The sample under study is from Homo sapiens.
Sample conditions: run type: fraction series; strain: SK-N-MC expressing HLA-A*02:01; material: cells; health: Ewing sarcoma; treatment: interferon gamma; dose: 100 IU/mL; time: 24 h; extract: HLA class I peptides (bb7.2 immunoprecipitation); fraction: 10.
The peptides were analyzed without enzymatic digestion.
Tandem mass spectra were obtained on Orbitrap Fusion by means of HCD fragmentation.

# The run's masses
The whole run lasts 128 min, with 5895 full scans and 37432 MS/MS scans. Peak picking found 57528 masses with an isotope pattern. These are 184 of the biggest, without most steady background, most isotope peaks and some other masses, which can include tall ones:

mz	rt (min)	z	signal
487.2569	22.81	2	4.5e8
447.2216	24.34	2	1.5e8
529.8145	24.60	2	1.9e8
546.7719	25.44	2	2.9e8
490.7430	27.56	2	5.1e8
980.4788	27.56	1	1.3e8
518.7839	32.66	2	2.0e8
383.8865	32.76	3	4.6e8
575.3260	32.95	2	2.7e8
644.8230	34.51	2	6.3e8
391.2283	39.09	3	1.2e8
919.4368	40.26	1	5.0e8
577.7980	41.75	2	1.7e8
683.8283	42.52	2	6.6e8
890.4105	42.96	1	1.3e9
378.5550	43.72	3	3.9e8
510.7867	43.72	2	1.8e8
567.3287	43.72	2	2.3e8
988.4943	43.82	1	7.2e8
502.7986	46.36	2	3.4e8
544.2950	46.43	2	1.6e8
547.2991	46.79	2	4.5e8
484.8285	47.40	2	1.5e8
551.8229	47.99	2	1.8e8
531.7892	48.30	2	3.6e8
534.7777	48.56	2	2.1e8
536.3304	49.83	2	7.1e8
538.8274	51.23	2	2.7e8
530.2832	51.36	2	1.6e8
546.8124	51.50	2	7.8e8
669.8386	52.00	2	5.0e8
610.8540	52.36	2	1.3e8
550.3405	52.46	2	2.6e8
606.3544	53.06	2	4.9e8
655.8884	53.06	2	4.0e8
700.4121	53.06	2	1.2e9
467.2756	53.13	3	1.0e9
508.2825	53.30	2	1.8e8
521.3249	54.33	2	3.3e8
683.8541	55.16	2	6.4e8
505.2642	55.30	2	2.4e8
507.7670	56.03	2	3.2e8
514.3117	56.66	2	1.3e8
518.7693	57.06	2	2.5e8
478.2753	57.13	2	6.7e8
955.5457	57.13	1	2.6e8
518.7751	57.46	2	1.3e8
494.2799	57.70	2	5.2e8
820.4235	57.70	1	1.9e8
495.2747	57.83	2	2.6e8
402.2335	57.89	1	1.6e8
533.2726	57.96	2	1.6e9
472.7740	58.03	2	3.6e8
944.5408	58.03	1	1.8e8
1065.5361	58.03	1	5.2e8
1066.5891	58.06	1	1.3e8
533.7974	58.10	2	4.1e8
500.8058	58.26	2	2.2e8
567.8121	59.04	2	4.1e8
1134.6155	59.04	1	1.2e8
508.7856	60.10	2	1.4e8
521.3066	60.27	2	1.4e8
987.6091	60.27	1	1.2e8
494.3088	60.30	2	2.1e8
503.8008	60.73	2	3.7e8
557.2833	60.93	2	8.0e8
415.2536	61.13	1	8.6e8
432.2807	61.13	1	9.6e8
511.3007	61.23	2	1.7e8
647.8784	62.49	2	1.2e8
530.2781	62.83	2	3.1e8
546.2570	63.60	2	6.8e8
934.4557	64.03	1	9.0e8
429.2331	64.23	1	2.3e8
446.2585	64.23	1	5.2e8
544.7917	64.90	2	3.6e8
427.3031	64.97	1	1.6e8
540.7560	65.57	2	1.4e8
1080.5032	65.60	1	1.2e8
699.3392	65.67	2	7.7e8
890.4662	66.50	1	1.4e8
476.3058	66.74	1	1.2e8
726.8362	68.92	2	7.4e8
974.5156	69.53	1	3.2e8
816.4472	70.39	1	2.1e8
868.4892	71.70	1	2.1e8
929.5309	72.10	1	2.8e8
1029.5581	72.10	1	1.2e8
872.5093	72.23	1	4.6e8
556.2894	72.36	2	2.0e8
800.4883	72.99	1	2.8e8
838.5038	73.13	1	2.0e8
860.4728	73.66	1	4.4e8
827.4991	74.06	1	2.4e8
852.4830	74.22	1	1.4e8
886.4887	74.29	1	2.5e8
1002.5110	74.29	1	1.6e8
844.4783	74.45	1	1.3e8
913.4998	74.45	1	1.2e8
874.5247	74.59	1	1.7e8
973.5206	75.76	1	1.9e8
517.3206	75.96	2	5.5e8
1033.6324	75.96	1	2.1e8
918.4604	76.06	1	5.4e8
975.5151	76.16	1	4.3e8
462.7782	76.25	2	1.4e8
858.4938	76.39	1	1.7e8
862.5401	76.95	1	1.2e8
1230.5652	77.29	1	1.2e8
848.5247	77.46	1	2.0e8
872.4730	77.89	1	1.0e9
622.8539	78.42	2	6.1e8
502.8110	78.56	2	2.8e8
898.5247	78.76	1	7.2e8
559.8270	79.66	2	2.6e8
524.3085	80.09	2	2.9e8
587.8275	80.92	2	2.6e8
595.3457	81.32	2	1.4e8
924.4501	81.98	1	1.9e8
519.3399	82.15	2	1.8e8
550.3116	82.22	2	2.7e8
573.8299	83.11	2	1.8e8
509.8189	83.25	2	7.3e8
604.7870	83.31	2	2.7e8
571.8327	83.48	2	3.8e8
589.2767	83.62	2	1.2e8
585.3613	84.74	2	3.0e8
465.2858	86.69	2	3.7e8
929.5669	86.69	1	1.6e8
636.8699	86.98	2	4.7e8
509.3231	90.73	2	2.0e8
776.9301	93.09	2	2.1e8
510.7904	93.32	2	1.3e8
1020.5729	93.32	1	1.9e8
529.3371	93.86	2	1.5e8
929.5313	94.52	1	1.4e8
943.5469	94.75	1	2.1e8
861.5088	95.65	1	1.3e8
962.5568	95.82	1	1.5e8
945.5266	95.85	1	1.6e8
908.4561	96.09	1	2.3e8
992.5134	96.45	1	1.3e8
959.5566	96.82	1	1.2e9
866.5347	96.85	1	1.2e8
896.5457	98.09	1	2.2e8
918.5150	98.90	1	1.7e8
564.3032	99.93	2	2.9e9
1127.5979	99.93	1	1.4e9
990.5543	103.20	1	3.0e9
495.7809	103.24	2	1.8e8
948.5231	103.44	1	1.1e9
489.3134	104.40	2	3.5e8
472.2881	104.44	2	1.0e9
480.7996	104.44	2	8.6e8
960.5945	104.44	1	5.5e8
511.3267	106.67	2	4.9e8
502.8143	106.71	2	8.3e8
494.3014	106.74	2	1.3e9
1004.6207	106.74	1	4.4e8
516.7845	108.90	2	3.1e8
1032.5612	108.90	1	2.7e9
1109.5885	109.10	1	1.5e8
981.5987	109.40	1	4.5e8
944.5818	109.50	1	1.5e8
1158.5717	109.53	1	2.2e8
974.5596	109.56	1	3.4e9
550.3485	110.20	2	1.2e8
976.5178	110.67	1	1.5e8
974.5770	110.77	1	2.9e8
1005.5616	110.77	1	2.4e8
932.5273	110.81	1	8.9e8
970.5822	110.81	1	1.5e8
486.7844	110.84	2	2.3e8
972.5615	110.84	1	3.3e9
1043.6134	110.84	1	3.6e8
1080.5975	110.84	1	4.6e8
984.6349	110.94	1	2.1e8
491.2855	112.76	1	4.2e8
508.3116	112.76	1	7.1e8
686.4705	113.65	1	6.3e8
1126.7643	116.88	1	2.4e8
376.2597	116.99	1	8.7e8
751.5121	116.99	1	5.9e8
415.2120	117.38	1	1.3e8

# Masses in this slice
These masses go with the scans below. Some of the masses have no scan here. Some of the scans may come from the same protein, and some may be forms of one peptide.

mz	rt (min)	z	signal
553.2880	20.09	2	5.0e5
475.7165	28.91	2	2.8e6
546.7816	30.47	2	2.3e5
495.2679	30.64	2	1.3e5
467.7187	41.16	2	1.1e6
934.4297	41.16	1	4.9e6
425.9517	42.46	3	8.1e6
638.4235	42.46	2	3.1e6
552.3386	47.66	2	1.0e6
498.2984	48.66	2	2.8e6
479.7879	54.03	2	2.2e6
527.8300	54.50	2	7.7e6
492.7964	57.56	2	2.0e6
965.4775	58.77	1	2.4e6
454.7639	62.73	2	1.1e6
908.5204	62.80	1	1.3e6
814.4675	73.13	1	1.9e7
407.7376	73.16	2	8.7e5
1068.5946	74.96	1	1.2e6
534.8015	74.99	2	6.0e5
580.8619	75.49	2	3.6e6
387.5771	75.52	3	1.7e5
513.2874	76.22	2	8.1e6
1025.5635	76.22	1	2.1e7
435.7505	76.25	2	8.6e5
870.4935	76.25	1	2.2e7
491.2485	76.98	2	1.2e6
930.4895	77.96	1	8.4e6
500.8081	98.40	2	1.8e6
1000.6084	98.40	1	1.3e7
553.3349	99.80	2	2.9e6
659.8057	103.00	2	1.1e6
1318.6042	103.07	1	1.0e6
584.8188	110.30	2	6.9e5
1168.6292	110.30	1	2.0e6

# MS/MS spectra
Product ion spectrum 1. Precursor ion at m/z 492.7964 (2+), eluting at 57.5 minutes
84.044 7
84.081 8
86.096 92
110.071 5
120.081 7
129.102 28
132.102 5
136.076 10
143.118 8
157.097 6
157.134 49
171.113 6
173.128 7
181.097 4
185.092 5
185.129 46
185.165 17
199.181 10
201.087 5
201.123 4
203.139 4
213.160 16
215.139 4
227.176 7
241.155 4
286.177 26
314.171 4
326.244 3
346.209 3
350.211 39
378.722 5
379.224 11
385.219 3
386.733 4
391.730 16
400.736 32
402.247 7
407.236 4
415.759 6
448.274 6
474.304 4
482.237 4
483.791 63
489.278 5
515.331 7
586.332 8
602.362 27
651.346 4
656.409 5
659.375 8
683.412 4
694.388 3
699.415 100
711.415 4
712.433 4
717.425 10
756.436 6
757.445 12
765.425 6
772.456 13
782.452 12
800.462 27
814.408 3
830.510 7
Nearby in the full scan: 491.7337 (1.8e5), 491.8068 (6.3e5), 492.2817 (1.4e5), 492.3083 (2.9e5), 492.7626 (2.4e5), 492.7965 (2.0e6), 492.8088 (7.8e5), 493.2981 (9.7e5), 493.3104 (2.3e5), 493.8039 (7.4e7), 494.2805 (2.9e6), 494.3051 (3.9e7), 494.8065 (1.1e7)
Matches:
1. ALTPSIRNL 0.99
Peaks accounted for:
699.415  y6
86.096  immonium L/I
483.791  parent-H2O^2
157.134  a2
185.129  b2
350.211  y6^2
400.736  y7^2
800.462  y7
602.362  y5
286.177  b3
391.730  y7-H2O^2
782.452  y7-H2O
173.128  internal SI-CO
515.331  y4
402.247  y3
448.274  y8-H2O^2
157.097  internal PS-CO
132.102  y1
185.092  internal PS
201.123  internal SI
215.139  internal LT
385.219  y3-NH3
Likely co-fragmented peptide: VLLAELKQA [z=2] - b2 213.160, b3 326.244, y3 346.209, y6 659.375, y7 772.456

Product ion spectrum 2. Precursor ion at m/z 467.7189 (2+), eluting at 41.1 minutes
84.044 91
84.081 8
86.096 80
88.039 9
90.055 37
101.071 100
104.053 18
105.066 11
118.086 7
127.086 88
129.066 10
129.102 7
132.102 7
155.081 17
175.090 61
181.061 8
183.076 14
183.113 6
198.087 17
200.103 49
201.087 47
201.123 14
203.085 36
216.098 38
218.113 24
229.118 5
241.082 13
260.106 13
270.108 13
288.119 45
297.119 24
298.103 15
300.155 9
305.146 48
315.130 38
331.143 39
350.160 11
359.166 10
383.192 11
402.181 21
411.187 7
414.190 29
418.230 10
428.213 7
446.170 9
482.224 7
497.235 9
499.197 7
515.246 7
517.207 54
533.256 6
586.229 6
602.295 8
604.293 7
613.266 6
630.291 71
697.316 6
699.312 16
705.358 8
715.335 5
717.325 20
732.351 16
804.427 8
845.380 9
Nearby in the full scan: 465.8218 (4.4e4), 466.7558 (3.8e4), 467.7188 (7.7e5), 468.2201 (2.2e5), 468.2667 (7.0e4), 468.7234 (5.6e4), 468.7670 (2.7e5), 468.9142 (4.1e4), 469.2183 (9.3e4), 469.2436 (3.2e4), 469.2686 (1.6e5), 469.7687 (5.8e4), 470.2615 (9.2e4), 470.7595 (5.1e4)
Matches:
1. AMQADISQA 0.99
Peaks accounted for:
101.071  immonium Q
84.044  immonium Q-NH3
86.096  immonium L/I
630.291  b6
175.090  a2
517.207  b5
200.103  y2-H2O
305.146  y3
201.087  y2-NH3
288.119  y3-NH3
331.143  b3
216.098  internal SQ
315.130  internal QAD
90.055  y1
203.085  b2
218.113  y2
402.181  b4
717.325  b7
104.053  immonium M
198.087  internal SQ-H2O
732.351  y7
699.312  b7-H2O
201.123  internal IS
260.106  internal MQ
418.230  y4
446.170  internal MQAD
845.380  b8
88.039  immonium D
300.155  internal ADI
602.295  a6
604.293  y6
515.246  y5-H2O
428.213  internal QADI
499.197  b5-H2O
613.266  b6-NH3
183.113  internal IS-H2O
533.256  y5
229.118  internal DI

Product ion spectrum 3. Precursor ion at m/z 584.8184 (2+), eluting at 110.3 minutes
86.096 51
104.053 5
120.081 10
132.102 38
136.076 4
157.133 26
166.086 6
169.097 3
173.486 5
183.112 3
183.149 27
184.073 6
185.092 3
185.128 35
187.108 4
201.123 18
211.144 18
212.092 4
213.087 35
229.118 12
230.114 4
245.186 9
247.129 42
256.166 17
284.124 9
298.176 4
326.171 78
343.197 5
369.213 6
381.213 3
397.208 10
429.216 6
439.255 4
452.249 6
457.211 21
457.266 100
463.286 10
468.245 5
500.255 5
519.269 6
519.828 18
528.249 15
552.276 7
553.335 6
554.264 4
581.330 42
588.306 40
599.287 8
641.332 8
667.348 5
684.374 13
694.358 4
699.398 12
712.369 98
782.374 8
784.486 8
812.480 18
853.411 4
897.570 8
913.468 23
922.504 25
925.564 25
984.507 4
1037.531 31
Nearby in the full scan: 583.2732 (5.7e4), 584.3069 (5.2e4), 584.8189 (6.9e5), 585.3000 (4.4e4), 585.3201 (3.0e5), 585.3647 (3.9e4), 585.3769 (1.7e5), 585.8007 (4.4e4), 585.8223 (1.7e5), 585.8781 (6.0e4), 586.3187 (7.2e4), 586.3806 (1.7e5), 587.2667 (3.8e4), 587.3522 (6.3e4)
Matches:
1. ALAPDLMPLDL 0.99
Peaks accounted for:
457.266  y4
712.369  b7
326.171  internal PDL
86.096  immonium L/I
247.129  y2
581.330  b6
588.306  y5
132.102  y1
185.128  b2
213.087  internal PD
1037.531  b10
183.149  internal PL-CO
157.133  a2
922.504  b9
913.468  y8
457.211  internal PDLM
211.144  internal PL
256.166  b3
684.374  a7
229.118  y2-H2O
397.208  internal LAPD
284.124  internal APD
553.335  a6
667.348  internal PDLMPL
104.053  immonium M
468.245  b5
554.264  internal PDLMP
984.507  y9
439.255  y4-H2O
694.358  b7-H2O
169.097  internal AP
185.092  internal PD-CO

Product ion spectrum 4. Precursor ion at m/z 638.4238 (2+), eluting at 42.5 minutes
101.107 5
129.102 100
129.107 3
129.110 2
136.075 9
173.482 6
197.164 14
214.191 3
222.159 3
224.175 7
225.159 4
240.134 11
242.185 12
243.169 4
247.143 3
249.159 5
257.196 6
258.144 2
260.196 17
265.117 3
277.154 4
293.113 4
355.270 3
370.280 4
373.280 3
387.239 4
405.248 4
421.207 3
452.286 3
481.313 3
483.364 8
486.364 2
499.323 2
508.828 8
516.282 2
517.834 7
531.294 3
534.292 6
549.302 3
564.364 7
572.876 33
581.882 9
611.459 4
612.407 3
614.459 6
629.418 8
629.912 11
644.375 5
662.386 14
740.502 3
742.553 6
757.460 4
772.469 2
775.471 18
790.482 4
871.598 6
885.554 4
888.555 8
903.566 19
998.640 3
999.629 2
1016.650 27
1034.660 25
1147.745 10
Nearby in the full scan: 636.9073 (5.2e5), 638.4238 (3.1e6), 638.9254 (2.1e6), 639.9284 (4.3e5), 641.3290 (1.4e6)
Matches:
1. KLYEKKLLKL 0.99
Peaks accounted for:
572.876  b9^2
1016.650  b8
1034.660  y8
903.566  b7
260.196  y2
662.386  b5
242.185  b2
240.134  internal EK-H2O
629.912  parent-NH3^2
1147.745  y9
136.075  immonium Y
629.418  parent-H2O^2
508.828  b8^2
483.364  internal KKLL
224.175  b2-H2O
564.364  b9-NH3^2
517.834  y8^2
742.553  y6
614.459  y5
257.196  internal KK
871.598  y7
534.292  b4
644.375  b5-H2O
249.159  internal LY-CO
101.107  a1
387.239  b3-H2O
225.159  b2-NH3
293.113  internal YE
370.280  internal KKL
243.169  y2-NH3
277.154  internal LY
790.482  b6
885.554  b7-H2O
405.248  b3
355.270  y3-H2O
549.302  internal YEKK
265.117  internal YE-CO
373.280  y3
421.207  internal YEK
452.286  b7^2
214.191  a2
998.640  b8-H2O
772.469  b6-H2O
999.629  b8-NH3
499.323  internal EKKL
258.144  internal EK
486.364  y4
516.282  b4-H2O

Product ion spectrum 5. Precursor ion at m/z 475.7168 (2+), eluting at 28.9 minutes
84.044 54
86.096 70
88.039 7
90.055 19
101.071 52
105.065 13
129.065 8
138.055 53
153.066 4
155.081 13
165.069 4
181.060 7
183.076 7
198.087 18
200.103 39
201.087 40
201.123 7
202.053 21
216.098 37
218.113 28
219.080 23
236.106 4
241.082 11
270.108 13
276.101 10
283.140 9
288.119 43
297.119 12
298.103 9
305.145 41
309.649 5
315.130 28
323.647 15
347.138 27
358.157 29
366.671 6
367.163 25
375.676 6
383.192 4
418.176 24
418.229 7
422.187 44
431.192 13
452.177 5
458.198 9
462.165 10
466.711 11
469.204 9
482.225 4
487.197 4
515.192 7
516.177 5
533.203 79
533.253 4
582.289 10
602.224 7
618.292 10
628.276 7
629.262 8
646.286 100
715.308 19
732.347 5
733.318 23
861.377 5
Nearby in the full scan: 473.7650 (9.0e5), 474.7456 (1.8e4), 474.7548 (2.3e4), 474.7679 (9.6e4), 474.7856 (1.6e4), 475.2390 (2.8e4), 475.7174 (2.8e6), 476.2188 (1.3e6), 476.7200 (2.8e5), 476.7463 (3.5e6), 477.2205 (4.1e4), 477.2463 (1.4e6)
Relative to scan 2, this peptide measures about 16.00 Da heavier. Recurring here: that scan's y1, y2, y3, y4, y5 and y7. Shifted by that mass: that scan's b2 to 219.080, b3 to 347.138, b4 to 418.176, b5 to 533.203, b6 to 646.286.
Matches:
1. AM(ox)QADISQA 0.99
Peaks accounted for:
646.286  b6
533.203  b5
86.096  immonium L/I
84.044  immonium Q-NH3
101.071  immonium Q
288.119  y3-NH3
305.145  y3
201.087  y2-NH3
200.103  y2-H2O
216.098  internal SQ
218.113  y2
315.130  internal QAD
347.138  b3
418.176  b4
733.318  b7
219.080  b2
715.308  b7-H2O
90.055  y1
198.087  internal SQ-H2O
155.081  b2-CH4SO
466.711  parent-H2O^2
276.101  internal M(ox)Q
618.292  a6
462.165  internal M(ox)QAD
582.289  b6-CH4SO
283.140  b3-CH4SO
469.204  b5-CH4SO
629.262  b6-NH3
201.123  internal IS
418.229  y4
88.039  immonium D
628.276  b6-H2O
515.192  b5-H2O
861.377  b8
732.347  y7
516.177  b5-NH3
533.253  y5

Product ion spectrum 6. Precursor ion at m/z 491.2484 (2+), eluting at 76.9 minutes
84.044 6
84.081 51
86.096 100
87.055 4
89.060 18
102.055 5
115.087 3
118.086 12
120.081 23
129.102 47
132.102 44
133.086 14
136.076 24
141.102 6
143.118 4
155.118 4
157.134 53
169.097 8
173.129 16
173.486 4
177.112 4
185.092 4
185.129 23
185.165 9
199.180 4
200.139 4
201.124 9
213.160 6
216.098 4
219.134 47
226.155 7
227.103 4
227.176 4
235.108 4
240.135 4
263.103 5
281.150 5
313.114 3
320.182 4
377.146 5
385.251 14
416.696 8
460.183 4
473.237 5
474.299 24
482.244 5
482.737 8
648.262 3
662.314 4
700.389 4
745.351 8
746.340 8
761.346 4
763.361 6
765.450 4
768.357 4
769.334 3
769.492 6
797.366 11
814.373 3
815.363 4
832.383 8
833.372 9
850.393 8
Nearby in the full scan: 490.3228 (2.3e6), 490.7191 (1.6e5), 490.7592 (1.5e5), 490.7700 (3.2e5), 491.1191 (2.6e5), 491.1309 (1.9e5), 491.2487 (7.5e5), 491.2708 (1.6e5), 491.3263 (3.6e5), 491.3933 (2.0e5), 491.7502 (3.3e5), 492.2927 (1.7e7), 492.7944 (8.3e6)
Matches:
1. AIFDNTTSL 0.75
2. ALDTFNTSL 0.20
Fragments explained for the leading candidate:
86.096  immonium L/I
157.134  a2
219.134  y2
132.102  y1
120.081  immonium F
185.129  b2
797.366  y7
201.124  y2-H2O
833.372  b8-NH3
850.393  b8
482.737  parent-NH3^2
746.340  b7-NH3
832.383  b8-H2O
745.351  b7-H2O
763.361  b7
482.244  parent-H2O^2
263.103  internal FD
377.146  internal FDN
662.314  b6
87.055  immonium N
216.098  internal NT
320.182  y3
235.108  internal FD-CO

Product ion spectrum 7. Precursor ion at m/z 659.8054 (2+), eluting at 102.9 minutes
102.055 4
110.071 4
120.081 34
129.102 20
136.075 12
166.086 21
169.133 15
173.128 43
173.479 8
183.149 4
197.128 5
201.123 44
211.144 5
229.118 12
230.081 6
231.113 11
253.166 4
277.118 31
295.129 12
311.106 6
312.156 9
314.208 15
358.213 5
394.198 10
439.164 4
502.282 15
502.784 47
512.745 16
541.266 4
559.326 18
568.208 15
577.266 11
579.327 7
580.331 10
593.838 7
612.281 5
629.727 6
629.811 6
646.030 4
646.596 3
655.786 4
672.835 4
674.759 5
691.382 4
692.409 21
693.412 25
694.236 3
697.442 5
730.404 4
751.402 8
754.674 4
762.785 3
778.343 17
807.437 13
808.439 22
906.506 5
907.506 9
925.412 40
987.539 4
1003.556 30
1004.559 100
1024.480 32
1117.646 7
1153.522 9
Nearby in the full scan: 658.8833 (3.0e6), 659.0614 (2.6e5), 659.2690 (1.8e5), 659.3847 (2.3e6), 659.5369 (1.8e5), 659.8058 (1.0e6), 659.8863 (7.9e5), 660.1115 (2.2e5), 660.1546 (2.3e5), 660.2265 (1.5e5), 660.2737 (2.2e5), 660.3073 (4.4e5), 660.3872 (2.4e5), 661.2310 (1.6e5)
Matches:
1. YM(ox)QEPLFVEF 0.99
Peaks accounted for:
925.412  b7
120.081  immonium F
1024.480  b8
277.118  y2-H2O
166.086  y1
778.343  b6
568.208  b4
295.129  y2
136.075  immonium Y
394.198  y3
1153.522  b9
751.402  y6
311.106  b2
358.213  internal PLF
102.055  immonium E
541.266  y4
439.164  b3
Likely co-fragmented peptide: SLLPVDIRQYL [z=2] - b2 201.123, b3 314.208, y4 579.327, y5 692.409, y6 807.437, y7 906.506, y8 1003.556

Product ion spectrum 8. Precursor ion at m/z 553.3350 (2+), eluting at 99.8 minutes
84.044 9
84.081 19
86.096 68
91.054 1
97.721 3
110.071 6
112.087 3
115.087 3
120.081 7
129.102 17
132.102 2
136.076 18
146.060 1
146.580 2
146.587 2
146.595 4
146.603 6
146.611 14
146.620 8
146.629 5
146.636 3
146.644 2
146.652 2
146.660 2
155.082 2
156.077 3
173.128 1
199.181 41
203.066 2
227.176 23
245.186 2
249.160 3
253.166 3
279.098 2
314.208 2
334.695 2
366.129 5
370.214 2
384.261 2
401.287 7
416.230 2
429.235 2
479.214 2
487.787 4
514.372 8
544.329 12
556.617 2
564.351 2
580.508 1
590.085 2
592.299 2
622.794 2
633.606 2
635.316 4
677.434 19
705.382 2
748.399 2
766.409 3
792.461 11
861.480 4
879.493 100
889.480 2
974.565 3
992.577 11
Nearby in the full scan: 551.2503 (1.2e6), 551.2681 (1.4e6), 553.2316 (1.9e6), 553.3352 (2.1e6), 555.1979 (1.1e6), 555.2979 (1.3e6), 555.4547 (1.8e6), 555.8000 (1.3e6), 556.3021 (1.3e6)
Matches:
1. LLSDYIRLI 0.60
2. LLSDYIRLL 0.40
Fragments explained for the leading candidate:
879.493  y7
86.096  immonium L/I
199.181  a2
227.176  b2
677.434  y5
136.076  immonium Y
544.329  parent-H2O^2
992.577  y8
792.461  y6
514.372  y4
401.287  y3
366.129  internal SDY
487.787  b8^2
861.480  b7
974.565  b8
112.087  immonium R-NH3
314.208  b3
384.261  y3-NH3
245.186  y2
132.102  y1
592.299  b5
203.066  internal SD
479.214  internal LSDY
429.235  b4
279.098  internal DY
705.382  b6

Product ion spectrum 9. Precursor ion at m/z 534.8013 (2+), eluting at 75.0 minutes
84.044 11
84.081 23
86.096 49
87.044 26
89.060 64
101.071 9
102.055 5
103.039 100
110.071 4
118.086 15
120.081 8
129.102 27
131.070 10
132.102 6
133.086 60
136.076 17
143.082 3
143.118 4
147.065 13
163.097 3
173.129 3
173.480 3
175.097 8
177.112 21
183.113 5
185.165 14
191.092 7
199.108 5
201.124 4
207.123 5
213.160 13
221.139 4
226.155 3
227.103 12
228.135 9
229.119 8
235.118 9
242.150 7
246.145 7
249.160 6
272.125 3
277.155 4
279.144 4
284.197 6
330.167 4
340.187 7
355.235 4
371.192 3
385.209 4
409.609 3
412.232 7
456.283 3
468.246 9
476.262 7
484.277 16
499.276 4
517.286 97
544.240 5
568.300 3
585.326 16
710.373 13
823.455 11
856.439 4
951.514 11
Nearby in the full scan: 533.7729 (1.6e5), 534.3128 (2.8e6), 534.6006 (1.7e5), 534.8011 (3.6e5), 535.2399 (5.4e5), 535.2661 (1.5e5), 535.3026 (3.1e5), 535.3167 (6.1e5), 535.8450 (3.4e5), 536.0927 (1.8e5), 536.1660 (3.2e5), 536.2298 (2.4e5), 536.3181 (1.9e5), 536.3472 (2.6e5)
Matches:
1. VLAAEPELQV 0.99
Peaks accounted for:
86.096  immonium L/I
484.277  b5
585.326  y5
118.086  y1
185.165  a2
710.373  b7
213.160  b2
84.044  immonium E-H2O
951.514  b9
823.455  b8
228.135  y2-H2O
101.071  immonium Q
468.246  internal PELQ
229.119  y2-NH3
246.145  y2
340.187  internal PEL
284.197  b3
102.055  immonium E
355.235  b4
385.209  internal LAAE
856.439  y8
456.283  a5
371.192  internal ELQ
568.300  y5-NH3
272.125  internal AAE

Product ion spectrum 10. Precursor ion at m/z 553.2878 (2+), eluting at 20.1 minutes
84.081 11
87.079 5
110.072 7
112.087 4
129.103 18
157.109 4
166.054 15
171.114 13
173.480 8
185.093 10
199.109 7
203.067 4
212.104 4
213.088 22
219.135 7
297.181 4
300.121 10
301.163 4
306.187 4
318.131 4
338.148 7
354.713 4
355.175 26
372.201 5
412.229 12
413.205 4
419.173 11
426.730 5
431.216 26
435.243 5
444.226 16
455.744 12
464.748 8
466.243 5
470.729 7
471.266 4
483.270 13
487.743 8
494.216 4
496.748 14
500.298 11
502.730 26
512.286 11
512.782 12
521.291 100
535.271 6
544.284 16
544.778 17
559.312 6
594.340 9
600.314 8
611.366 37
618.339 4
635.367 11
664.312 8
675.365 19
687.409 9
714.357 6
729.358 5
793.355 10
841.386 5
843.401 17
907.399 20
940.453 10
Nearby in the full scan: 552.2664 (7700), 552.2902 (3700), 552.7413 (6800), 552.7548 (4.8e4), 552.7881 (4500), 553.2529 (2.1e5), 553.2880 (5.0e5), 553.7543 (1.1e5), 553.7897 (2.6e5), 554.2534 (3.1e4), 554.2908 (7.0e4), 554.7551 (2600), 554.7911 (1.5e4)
Matches:
1. RM(ox)DKKPDSL 0.99
Peaks accounted for:
521.291  parent-CH4SO^2
611.366  b5-CH4SO
431.216  y4
355.175  b3-CH4SO
675.365  b5
544.778  parent-NH3^2
444.226  b7^2
544.284  parent-H2O^2
483.270  b4-CH4SO
84.081  immonium K-NH3
419.173  b3
687.409  y6
487.743  b8^2
219.135  y2
559.312  y5
413.205  y4-H2O
112.087  immonium R-NH3

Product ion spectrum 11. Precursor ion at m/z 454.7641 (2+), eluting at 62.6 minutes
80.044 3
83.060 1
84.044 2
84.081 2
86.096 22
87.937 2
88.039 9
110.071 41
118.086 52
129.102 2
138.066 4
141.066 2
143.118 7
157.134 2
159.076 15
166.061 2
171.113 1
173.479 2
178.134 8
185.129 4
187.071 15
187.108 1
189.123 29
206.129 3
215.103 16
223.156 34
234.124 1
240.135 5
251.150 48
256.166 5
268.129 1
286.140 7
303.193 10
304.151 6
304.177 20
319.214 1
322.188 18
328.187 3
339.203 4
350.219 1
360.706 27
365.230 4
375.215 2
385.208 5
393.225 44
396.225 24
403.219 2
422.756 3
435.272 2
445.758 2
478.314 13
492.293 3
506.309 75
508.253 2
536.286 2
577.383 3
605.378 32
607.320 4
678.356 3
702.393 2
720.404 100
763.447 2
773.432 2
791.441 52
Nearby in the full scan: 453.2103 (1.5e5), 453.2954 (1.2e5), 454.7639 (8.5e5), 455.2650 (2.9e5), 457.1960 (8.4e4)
Matches:
1. HLAAIVDAV 0.99
Peaks accounted for:
720.404  b7
506.309  b5
791.441  b8
118.086  y1
251.150  b2
393.225  b4
110.071  immonium H
223.156  a2
605.378  b6
189.123  y2
360.706  b7^2
396.225  b8^2
86.096  immonium L/I
304.177  b3-H2O
322.188  b3
215.103  internal VD
159.076  internal DA-CO
187.071  internal DA
478.314  a5
303.193  b6^2
88.039  immonium D
286.140  y3-H2O
304.151  y3
256.166  internal LAA
385.208  y4-H2O
185.129  internal LA
365.230  a4
328.187  internal IVD
577.383  a6
157.134  internal LA-CO
702.393  b7-H2O
763.447  a8
445.758  parent-H2O^2
403.219  y4
773.432  b8-H2O
375.215  b4-H2O
187.108  internal VD-CO
171.113  y2-H2O

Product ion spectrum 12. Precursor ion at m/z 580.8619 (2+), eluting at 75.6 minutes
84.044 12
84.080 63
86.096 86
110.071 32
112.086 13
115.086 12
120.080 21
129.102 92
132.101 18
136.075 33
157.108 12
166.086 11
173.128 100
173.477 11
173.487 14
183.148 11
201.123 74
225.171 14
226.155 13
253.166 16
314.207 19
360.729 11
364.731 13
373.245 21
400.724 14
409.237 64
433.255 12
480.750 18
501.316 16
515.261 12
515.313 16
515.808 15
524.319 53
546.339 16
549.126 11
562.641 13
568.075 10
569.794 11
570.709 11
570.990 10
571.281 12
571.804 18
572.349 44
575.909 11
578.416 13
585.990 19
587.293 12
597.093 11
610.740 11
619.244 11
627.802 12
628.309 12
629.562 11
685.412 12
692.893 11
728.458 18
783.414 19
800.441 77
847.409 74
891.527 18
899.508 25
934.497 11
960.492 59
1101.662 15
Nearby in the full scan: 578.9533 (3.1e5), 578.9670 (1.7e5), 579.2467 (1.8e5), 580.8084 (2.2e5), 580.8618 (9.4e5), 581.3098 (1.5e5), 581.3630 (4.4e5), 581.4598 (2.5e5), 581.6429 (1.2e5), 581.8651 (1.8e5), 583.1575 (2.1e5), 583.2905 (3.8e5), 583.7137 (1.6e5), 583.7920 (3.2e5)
Matches:
1. RLYLRDVIL 0.98
Peaks accounted for:
86.096  immonium L/I
800.441  b6-NH3
409.237  b6^2
572.349  parent-NH3^2
136.075  immonium Y
899.508  b7-NH3
728.458  y6
132.101  y1
891.527  y7
546.339  b4
515.313  b8^2
253.166  b2-NH3
400.724  b6-NH3^2
112.086  immonium R-NH3
433.255  b3
685.412  b5-NH3

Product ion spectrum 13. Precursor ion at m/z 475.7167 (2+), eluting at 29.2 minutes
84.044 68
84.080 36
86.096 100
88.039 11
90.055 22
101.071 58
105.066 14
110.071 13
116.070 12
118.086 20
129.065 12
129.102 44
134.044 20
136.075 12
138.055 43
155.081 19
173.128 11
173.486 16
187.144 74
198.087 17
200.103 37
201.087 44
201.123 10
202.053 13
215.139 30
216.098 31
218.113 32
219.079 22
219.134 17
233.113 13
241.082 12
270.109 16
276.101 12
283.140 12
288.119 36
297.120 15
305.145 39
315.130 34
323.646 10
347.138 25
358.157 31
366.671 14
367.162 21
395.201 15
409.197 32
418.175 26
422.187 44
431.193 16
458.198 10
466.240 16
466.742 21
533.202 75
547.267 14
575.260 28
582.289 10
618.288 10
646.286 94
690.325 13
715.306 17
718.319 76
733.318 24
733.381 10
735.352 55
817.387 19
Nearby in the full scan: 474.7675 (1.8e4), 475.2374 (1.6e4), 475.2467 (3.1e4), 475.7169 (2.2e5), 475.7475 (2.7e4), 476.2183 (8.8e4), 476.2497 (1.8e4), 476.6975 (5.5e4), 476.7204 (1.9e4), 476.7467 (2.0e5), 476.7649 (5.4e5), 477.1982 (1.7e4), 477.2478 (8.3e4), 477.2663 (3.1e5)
Same precursor as scan 5 and at about the same time. The peaks in common include that scan's b3, b4, b5, b6, b7, y1, y2 and y3.
Matches:
1. AM(ox)QADISQA 0.99
Peaks accounted for:
86.096  immonium L/I
646.286  b6
533.202  b5
84.044  immonium Q-NH3
101.071  immonium Q
201.087  y2-NH3
305.145  y3
200.103  y2-H2O
288.119  y3-NH3
315.130  internal QAD
218.113  y2
418.175  b4
347.138  b3
733.318  b7
219.079  b2
90.055  y1
155.081  b2-CH4SO
715.306  b7-H2O
283.140  b3-CH4SO
88.039  immonium D
618.288  a6
582.289  b6-CH4SO

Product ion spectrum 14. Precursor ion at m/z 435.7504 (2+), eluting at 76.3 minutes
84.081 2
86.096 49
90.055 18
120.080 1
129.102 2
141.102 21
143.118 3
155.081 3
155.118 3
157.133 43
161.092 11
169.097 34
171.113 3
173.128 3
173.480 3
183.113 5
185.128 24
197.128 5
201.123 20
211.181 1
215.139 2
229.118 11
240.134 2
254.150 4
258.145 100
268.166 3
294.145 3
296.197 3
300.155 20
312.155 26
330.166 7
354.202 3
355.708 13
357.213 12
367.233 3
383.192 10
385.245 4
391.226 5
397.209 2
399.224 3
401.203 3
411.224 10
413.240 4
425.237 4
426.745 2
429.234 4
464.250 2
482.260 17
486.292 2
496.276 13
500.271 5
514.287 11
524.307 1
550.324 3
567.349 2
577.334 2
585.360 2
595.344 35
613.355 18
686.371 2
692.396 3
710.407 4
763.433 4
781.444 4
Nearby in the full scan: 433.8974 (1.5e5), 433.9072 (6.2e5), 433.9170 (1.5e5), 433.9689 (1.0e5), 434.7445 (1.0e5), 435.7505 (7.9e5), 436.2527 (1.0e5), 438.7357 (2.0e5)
Matches:
1. ALDLTVPAA 0.99
Peaks accounted for:
258.145  y3
86.096  immonium L/I
157.133  a2
595.344  b6-H2O
169.097  internal PA
312.155  internal DLT-H2O
185.128  b2
141.102  internal PA-CO
300.155  b3
201.123  internal TV
90.055  y1
613.355  b6
496.276  b5-H2O
357.213  y4
161.092  y2
229.118  internal LD
514.287  b5
330.166  internal DLT
183.113  internal TV-H2O
197.128  internal VP
710.407  b7
781.444  b8
429.234  internal DLTV
413.240  b4
763.433  b8-H2O
385.245  a4
268.166  internal VPA
173.128  internal TV-CO
692.396  b7-H2O
686.371  y7
585.360  a6
240.134  y3-H2O
486.292  a5
215.139  internal LT
426.745  parent-H2O^2

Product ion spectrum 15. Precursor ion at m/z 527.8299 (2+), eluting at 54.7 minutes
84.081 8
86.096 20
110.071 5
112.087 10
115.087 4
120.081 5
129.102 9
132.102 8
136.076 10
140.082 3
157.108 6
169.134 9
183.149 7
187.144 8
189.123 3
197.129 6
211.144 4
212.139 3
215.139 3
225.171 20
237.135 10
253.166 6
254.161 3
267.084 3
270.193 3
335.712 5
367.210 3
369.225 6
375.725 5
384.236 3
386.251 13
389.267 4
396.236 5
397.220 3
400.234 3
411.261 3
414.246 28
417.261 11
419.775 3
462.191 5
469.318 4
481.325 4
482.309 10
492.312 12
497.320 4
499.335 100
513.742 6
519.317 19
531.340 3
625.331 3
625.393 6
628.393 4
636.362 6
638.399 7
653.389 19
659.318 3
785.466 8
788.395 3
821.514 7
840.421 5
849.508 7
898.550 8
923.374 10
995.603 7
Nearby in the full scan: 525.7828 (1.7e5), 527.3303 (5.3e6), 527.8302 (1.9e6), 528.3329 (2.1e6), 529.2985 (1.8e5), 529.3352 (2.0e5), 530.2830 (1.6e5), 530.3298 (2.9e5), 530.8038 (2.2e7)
Matches:
1. RLFPRPVVA 0.99
Peaks accounted for:
86.096  immonium L/I
653.389  b5-NH3
519.317  parent-NH3^2
417.261  b3
112.087  immonium R-NH3
898.550  y8
785.466  y7
849.508  b7-NH3
638.399  y6
253.166  b2-NH3
375.725  b6-NH3^2
120.081  immonium F
335.712  b5^2
389.267  a3
270.193  b2
189.123  y2
400.234  b3-NH3
384.236  b6^2

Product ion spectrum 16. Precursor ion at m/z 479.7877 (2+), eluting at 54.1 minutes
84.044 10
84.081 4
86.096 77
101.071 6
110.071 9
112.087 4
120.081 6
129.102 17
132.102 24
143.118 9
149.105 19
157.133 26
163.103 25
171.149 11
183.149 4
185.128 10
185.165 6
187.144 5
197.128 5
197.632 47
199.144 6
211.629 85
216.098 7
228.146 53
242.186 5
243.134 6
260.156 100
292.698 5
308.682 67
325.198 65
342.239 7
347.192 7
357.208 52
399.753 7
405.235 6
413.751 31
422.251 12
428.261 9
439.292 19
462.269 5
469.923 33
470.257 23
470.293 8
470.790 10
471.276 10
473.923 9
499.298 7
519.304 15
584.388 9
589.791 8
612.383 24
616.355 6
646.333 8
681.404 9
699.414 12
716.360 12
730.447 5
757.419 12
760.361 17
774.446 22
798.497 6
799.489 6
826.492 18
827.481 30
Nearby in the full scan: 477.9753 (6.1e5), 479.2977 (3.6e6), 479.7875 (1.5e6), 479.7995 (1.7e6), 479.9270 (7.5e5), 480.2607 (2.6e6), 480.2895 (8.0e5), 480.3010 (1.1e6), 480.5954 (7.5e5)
Matches:
1. ALSRALSQL 0.90
Peaks accounted for:
86.096  immonium L/I
827.481  b8
157.133  a2
132.102  y1
612.383  b6
774.446  y7
757.419  y7-NH3
699.414  b7
471.276  parent-NH3^2
185.128  b2
84.044  immonium Q-NH3
681.404  b7-H2O
584.388  a6
428.261  b4
347.192  y3
499.298  b5
243.134  y2-NH3
405.235  b8-H2O^2
101.071  immonium Q
112.087  immonium R-NH3
Likely co-fragmented peptide: RAPPPPPLL [z=2] - b2 228.146, b3 325.198, y3 342.239, b4 422.251, y4 439.292, b5 519.304, b6 616.355, y7 730.447, b8 826.492

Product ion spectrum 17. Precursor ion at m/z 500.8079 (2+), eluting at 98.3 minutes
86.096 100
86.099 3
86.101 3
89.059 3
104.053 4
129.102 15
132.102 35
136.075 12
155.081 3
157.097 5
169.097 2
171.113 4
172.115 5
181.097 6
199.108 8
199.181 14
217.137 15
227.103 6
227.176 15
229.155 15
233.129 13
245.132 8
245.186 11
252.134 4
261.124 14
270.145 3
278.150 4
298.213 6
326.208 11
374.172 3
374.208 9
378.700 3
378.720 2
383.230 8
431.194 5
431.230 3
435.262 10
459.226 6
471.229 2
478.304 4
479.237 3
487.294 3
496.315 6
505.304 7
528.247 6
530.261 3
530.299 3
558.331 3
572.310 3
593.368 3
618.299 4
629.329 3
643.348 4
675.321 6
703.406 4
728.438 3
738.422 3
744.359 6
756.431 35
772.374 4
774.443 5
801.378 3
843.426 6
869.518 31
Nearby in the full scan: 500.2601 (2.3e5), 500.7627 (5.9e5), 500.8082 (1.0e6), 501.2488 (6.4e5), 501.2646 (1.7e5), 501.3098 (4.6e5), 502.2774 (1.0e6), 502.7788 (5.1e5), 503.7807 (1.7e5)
Matches:
1. LLAPTPYII 0.99
Peaks accounted for:
86.096  immonium L/I
756.431  b7
132.102  y1
869.518  b8
227.176  b2
261.124  internal PY
199.181  a2
233.129  internal PY-CO
136.075  immonium Y
245.186  y2
374.208  internal PYI
199.108  internal PT
383.230  internal LAPT
505.304  y4
298.213  b3
459.226  internal PTPY
496.315  b5
181.097  internal PT-H2O
774.443  y7
703.406  y6
171.113  internal PT-CO
478.304  b5-H2O
252.134  internal APT-H2O
593.368  b6
487.294  y4-H2O
738.422  b7-H2O
572.310  internal PTPYI
728.438  a7
270.145  internal APT
169.097  internal AP

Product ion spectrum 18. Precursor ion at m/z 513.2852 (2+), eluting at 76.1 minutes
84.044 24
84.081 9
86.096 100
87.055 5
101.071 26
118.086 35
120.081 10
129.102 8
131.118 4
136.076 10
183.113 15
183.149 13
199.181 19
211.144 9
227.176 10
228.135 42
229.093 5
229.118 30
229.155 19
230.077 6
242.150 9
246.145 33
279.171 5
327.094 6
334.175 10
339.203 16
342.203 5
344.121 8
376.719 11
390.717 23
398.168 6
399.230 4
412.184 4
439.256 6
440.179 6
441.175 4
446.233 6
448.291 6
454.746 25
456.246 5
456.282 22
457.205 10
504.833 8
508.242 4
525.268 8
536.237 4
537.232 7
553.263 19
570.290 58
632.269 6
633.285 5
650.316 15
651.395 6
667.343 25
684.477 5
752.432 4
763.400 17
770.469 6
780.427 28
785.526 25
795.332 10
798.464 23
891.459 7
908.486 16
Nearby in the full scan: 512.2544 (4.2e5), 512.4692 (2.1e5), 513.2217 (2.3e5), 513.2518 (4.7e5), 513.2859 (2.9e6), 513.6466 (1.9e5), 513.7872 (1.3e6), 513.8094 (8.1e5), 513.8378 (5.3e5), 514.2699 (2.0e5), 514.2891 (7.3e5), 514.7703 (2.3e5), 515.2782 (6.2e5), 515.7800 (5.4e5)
Matches:
1. ILDNNPLQV 0.99
Peaks accounted for:
86.096  immonium L/I
570.290  b5
228.135  y2-H2O
118.086  y1
246.145  y2
229.118  y2-NH3
780.427  b7
101.071  immonium Q
667.343  b6
84.044  immonium Q-NH3
456.282  y4
199.181  a2
553.263  b5-NH3
763.400  b7-NH3
339.203  internal PLQ
908.486  b8
650.316  b6-NH3
183.149  internal PL-CO
227.176  b2
457.205  internal LDNN
242.150  internal LQ
211.144  internal PL
344.121  internal DNN
891.459  b8-NH3
439.256  y4-NH3
230.077  internal DN
456.246  b4
342.203  b3
87.055  immonium N
229.093  internal NN
752.432  a7
441.175  internal DNNP

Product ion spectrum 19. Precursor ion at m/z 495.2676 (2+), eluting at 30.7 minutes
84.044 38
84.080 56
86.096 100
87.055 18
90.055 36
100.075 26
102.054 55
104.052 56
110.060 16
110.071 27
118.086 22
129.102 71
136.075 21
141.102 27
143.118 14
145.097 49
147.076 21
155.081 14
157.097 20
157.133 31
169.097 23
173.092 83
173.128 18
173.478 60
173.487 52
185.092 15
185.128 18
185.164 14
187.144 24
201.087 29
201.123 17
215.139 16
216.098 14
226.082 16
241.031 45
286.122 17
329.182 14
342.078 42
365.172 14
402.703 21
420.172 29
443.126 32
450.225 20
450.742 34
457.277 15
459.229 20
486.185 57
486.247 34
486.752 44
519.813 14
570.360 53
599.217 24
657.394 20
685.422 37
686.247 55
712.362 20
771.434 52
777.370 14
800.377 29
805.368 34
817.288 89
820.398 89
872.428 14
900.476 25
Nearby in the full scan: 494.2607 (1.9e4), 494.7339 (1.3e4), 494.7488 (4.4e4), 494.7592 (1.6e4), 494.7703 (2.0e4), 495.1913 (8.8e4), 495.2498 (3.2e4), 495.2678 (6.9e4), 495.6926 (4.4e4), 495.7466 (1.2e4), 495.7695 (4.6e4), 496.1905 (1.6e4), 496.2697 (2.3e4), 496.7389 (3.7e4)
Matches:
1. KLTNISNEA 0.99
Peaks accounted for:
86.096  immonium L/I
84.080  immonium K-NH3
102.054  immonium E
570.360  b5
771.434  b7
486.752  parent-NH3^2
84.044  immonium E-H2O
90.055  y1
450.742  b8^2
201.087  y2-H2O
420.172  y4
900.476  b8
657.394  b6
87.055  immonium N
457.277  b4
329.182  internal LTN

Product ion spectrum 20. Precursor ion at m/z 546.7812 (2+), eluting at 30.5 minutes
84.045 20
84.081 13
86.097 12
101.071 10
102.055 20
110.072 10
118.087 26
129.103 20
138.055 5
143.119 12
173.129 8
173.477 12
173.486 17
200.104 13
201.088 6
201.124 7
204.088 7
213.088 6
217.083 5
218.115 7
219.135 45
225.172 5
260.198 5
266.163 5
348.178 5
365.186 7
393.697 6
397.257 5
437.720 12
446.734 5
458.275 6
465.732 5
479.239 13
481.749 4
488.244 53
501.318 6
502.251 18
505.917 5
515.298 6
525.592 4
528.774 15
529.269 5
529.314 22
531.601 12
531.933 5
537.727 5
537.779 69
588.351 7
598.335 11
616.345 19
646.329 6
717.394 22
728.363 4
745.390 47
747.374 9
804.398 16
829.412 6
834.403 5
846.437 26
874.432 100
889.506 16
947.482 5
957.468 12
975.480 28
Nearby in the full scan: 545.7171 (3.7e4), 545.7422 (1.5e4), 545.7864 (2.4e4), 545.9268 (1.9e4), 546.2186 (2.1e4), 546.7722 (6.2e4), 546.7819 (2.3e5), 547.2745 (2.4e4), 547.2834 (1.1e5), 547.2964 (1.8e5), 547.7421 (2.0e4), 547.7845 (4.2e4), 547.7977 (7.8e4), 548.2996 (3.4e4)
Matches:
1. RLSTASEETV 0.99
Peaks accounted for:
874.432  b8
537.779  parent-H2O^2
488.244  b9^2
745.390  b7
219.135  y2
975.480  b9
118.087  y1
846.437  a8
529.314  b5
717.394  a7
84.045  immonium E-H2O
102.055  immonium E
616.345  b6
479.239  b9-H2O^2
86.097  immonium L/I
437.720  b8^2
957.468  b9-H2O
598.335  b6-H2O
588.351  a6
201.124  y2-H2O
501.318  a5
458.275  b4
348.178  y3
947.482  a9
217.083  internal SE
728.363  b7-NH3

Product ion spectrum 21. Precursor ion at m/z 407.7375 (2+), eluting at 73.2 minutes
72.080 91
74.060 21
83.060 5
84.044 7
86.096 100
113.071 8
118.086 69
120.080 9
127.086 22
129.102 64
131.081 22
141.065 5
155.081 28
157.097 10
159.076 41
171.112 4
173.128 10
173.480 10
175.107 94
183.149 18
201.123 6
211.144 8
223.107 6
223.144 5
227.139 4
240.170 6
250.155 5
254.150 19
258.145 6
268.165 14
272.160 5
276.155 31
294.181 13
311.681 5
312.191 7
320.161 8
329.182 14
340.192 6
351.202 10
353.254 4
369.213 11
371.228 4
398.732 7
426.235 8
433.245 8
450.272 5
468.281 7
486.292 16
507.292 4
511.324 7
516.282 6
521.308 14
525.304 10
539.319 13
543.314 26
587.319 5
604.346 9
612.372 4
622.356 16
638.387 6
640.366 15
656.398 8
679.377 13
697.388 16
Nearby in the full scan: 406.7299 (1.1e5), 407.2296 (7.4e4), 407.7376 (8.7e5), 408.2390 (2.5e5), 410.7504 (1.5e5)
Matches:
1. ASIGPLTGV 0.99
Peaks accounted for:
86.096  immonium L/I
175.107  y2
72.080  immonium V
118.086  y1
159.076  b2
276.155  y3
155.081  internal GP
543.314  y6
131.081  a2
127.086  internal GP-CO
74.060  immonium T
254.150  b3-H2O
183.149  internal PL-CO
697.388  b8
486.292  y5
622.356  b7-H2O
640.366  b7
521.308  b6-H2O
268.165  internal IGP
329.182  b4
294.181  internal PLT-H2O
539.319  b6
679.377  b8-H2O
369.213  internal GPLT
173.128  internal SI-CO
525.304  y6-H2O
157.097  y2-H2O
426.235  b5
211.144  internal PL
656.398  y7
398.732  parent-H2O^2
511.324  a6
312.191  internal PLT
468.281  y5-H2O
258.145  y3-H2O
201.123  internal SI
638.387  y7-H2O
272.160  b3
141.065  b2-H2O
612.372  a7
371.228  y4-H2O
171.112  internal IG

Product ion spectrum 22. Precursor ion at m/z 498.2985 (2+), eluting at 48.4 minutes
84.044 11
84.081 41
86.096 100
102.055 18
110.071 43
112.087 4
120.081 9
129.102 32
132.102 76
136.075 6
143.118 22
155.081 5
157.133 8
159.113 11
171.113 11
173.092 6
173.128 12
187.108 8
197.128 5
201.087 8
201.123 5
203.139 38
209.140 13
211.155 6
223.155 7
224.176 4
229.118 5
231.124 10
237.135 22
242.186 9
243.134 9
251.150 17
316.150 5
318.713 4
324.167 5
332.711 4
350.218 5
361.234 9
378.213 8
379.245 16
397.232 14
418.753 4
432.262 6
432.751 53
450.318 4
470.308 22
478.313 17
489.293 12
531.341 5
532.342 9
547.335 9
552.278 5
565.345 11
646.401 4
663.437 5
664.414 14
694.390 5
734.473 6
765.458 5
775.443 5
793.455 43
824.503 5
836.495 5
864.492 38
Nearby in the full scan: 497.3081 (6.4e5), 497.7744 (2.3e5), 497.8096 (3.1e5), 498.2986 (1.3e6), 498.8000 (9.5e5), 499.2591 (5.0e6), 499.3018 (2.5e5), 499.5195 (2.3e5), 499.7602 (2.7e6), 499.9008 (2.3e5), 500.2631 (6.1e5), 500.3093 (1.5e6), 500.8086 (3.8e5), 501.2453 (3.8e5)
Matches:
1. KLHVSVEAL 0.99
Peaks accounted for:
86.096  immonium L/I
132.102  y1
432.751  b8^2
110.071  immonium H
793.455  b7
84.081  immonium K-NH3
203.139  y2
864.492  b8
237.135  internal HV
102.055  immonium E
251.150  internal LH
478.313  b4
379.245  b3
664.414  b6
397.232  b7^2
209.140  internal HV-CO
489.293  parent-H2O^2
159.113  internal VS-CO
84.044  immonium E-H2O
565.345  b5
361.234  b3-H2O
242.186  b2
547.335  b5-H2O
201.087  internal EA
187.108  internal VS
223.155  internal LH-CO
173.092  internal EA-CO
836.495  a8
201.123  internal VE-CO
316.150  internal SVE
765.458  a7
775.443  b7-H2O
350.218  internal LHV
229.118  internal VE
324.167  internal HVS
450.318  a4
224.176  b2-H2O
646.401  b6-H2O
332.711  b6^2

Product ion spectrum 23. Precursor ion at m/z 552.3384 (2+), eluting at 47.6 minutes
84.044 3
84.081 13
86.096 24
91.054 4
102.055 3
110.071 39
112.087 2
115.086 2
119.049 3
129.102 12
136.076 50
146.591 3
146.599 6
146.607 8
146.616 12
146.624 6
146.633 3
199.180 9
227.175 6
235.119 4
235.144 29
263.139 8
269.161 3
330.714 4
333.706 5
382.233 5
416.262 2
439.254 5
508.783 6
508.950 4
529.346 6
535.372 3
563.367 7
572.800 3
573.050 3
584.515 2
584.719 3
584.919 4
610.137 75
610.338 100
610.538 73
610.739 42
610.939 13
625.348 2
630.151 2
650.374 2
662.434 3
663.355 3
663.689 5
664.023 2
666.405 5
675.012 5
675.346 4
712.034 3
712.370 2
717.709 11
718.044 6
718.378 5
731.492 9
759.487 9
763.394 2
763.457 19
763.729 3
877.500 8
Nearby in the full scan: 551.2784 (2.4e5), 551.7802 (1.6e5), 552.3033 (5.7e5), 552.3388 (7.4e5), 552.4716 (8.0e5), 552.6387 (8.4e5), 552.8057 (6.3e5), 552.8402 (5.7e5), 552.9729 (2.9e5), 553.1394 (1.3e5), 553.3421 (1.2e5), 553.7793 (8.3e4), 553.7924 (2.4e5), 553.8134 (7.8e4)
Matches:
1. LLNPHLRQL 0.99
Peaks accounted for:
110.071  immonium H
86.096  immonium L/I
763.457  y6
199.180  a2
877.500  y7
227.175  b2
529.346  y4
333.706  y5^2
382.233  y6^2
439.254  y7^2
666.405  y5
84.044  immonium Q-NH3
112.087  immonium R-NH3
416.262  y3

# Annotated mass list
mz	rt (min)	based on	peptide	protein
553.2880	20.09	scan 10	RM(ox)DKKPDSL	LRCH2
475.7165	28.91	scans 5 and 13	AM(ox)QADISQA	TMPO
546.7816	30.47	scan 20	RLSTASEETV	WDR62
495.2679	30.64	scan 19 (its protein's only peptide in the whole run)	KLTNISNEA	RESF1 (rests on one peptide)
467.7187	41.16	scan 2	AMQADISQA	TMPO
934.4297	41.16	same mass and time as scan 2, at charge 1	AMQADISQA	TMPO
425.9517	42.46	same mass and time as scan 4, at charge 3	KLYEKKLLKL	TMPO
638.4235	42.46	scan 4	KLYEKKLLKL	TMPO
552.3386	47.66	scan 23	LLNPHLRQL	ZNHIT3
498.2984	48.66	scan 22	KLHVSVEAL	SNX2
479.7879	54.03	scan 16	ALSRALSQL	SNX2 (or a close relative)
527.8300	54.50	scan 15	RLFPRPVVA	MADD
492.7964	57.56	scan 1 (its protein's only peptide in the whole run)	ALTPSIRNL	SIAH2 (rests on one peptide)
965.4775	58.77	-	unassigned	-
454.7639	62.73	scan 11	HLAAIVDAV	CHAC1
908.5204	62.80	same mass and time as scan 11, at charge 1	HLAAIVDAV	CHAC1
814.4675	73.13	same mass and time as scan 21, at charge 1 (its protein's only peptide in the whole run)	ASIGPLTGV	CUL9 (rests on one peptide)
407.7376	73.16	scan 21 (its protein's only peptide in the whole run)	ASIGPLTGV	CUL9 (rests on one peptide)
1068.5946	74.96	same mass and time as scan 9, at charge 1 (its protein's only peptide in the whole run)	VLAAEPELQV	AASDHPPT (rests on one peptide)
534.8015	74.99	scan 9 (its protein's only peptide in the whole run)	VLAAEPELQV	AASDHPPT (rests on one peptide)
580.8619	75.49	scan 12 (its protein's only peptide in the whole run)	RLYLRDVIL	CAMKK1 (rests on one peptide)
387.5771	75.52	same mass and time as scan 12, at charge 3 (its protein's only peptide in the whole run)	RLYLRDVIL	CAMKK1 (rests on one peptide)
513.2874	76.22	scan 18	ILDNNPLQV	LRCH2
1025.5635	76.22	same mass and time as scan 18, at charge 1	ILDNNPLQV	LRCH2
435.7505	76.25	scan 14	ALDLTVPAA	MEX3D
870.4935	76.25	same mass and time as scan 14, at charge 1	ALDLTVPAA	MEX3D
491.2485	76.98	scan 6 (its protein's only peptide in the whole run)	AIFDNTTSL (uncertain)	RIPK1, if the peptide is right (rests on one peptide)
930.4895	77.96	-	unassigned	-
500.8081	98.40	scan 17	LLAPTPYII	MADD
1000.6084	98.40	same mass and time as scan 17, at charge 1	LLAPTPYII	MADD
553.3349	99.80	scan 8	LLSDYIRLI (I or L uncertain)	SNX2 (or a close relative)
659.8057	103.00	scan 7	YM(ox)QEPLFVEF	ZNHIT3
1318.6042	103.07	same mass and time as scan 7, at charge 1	YM(ox)QEPLFVEF	ZNHIT3
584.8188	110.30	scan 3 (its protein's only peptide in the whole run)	ALAPDLMPLDL	ZNF516 (rests on one peptide)
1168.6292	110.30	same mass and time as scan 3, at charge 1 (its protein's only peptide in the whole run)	ALAPDLMPLDL	ZNF516 (rests on one peptide)

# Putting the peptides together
- Scans 2, 4, 5 and 13: 2 peptides of Lamina-associated polypeptide 2, isoform alpha (TMPO, P42166). These scans cover residues 140-149 and 592-600 of its 694 residues.
- Scans 7 and 23: 2 peptides of Zinc finger HIT domain-containing protein 3 (ZNHIT3, Q15649). These scans cover residues 105-113 and 130-139 of its 155 residues.
- Scans 8, 16 and 22: 3 peptides of Sorting nexin-2 (SNX2, O60749). These scans cover residues 322-330, 359-367 and 392-400 of its 519 residues. 2 of the peptides could also come from a close relative.
- Scans 10 and 18: 2 peptides of Leucine-rich repeat and calponin homology domain-containing protein 2 (LRCH2, Q5VUJ6). These scans cover residues 276-284 and 308-316 of its 765 residues.
- Scans 15 and 17: 2 peptides of MAP kinase-activating death domain protein (MADD, Q8WXG6). These scans cover residues 367-375 and 514-522 of its 1647 residues.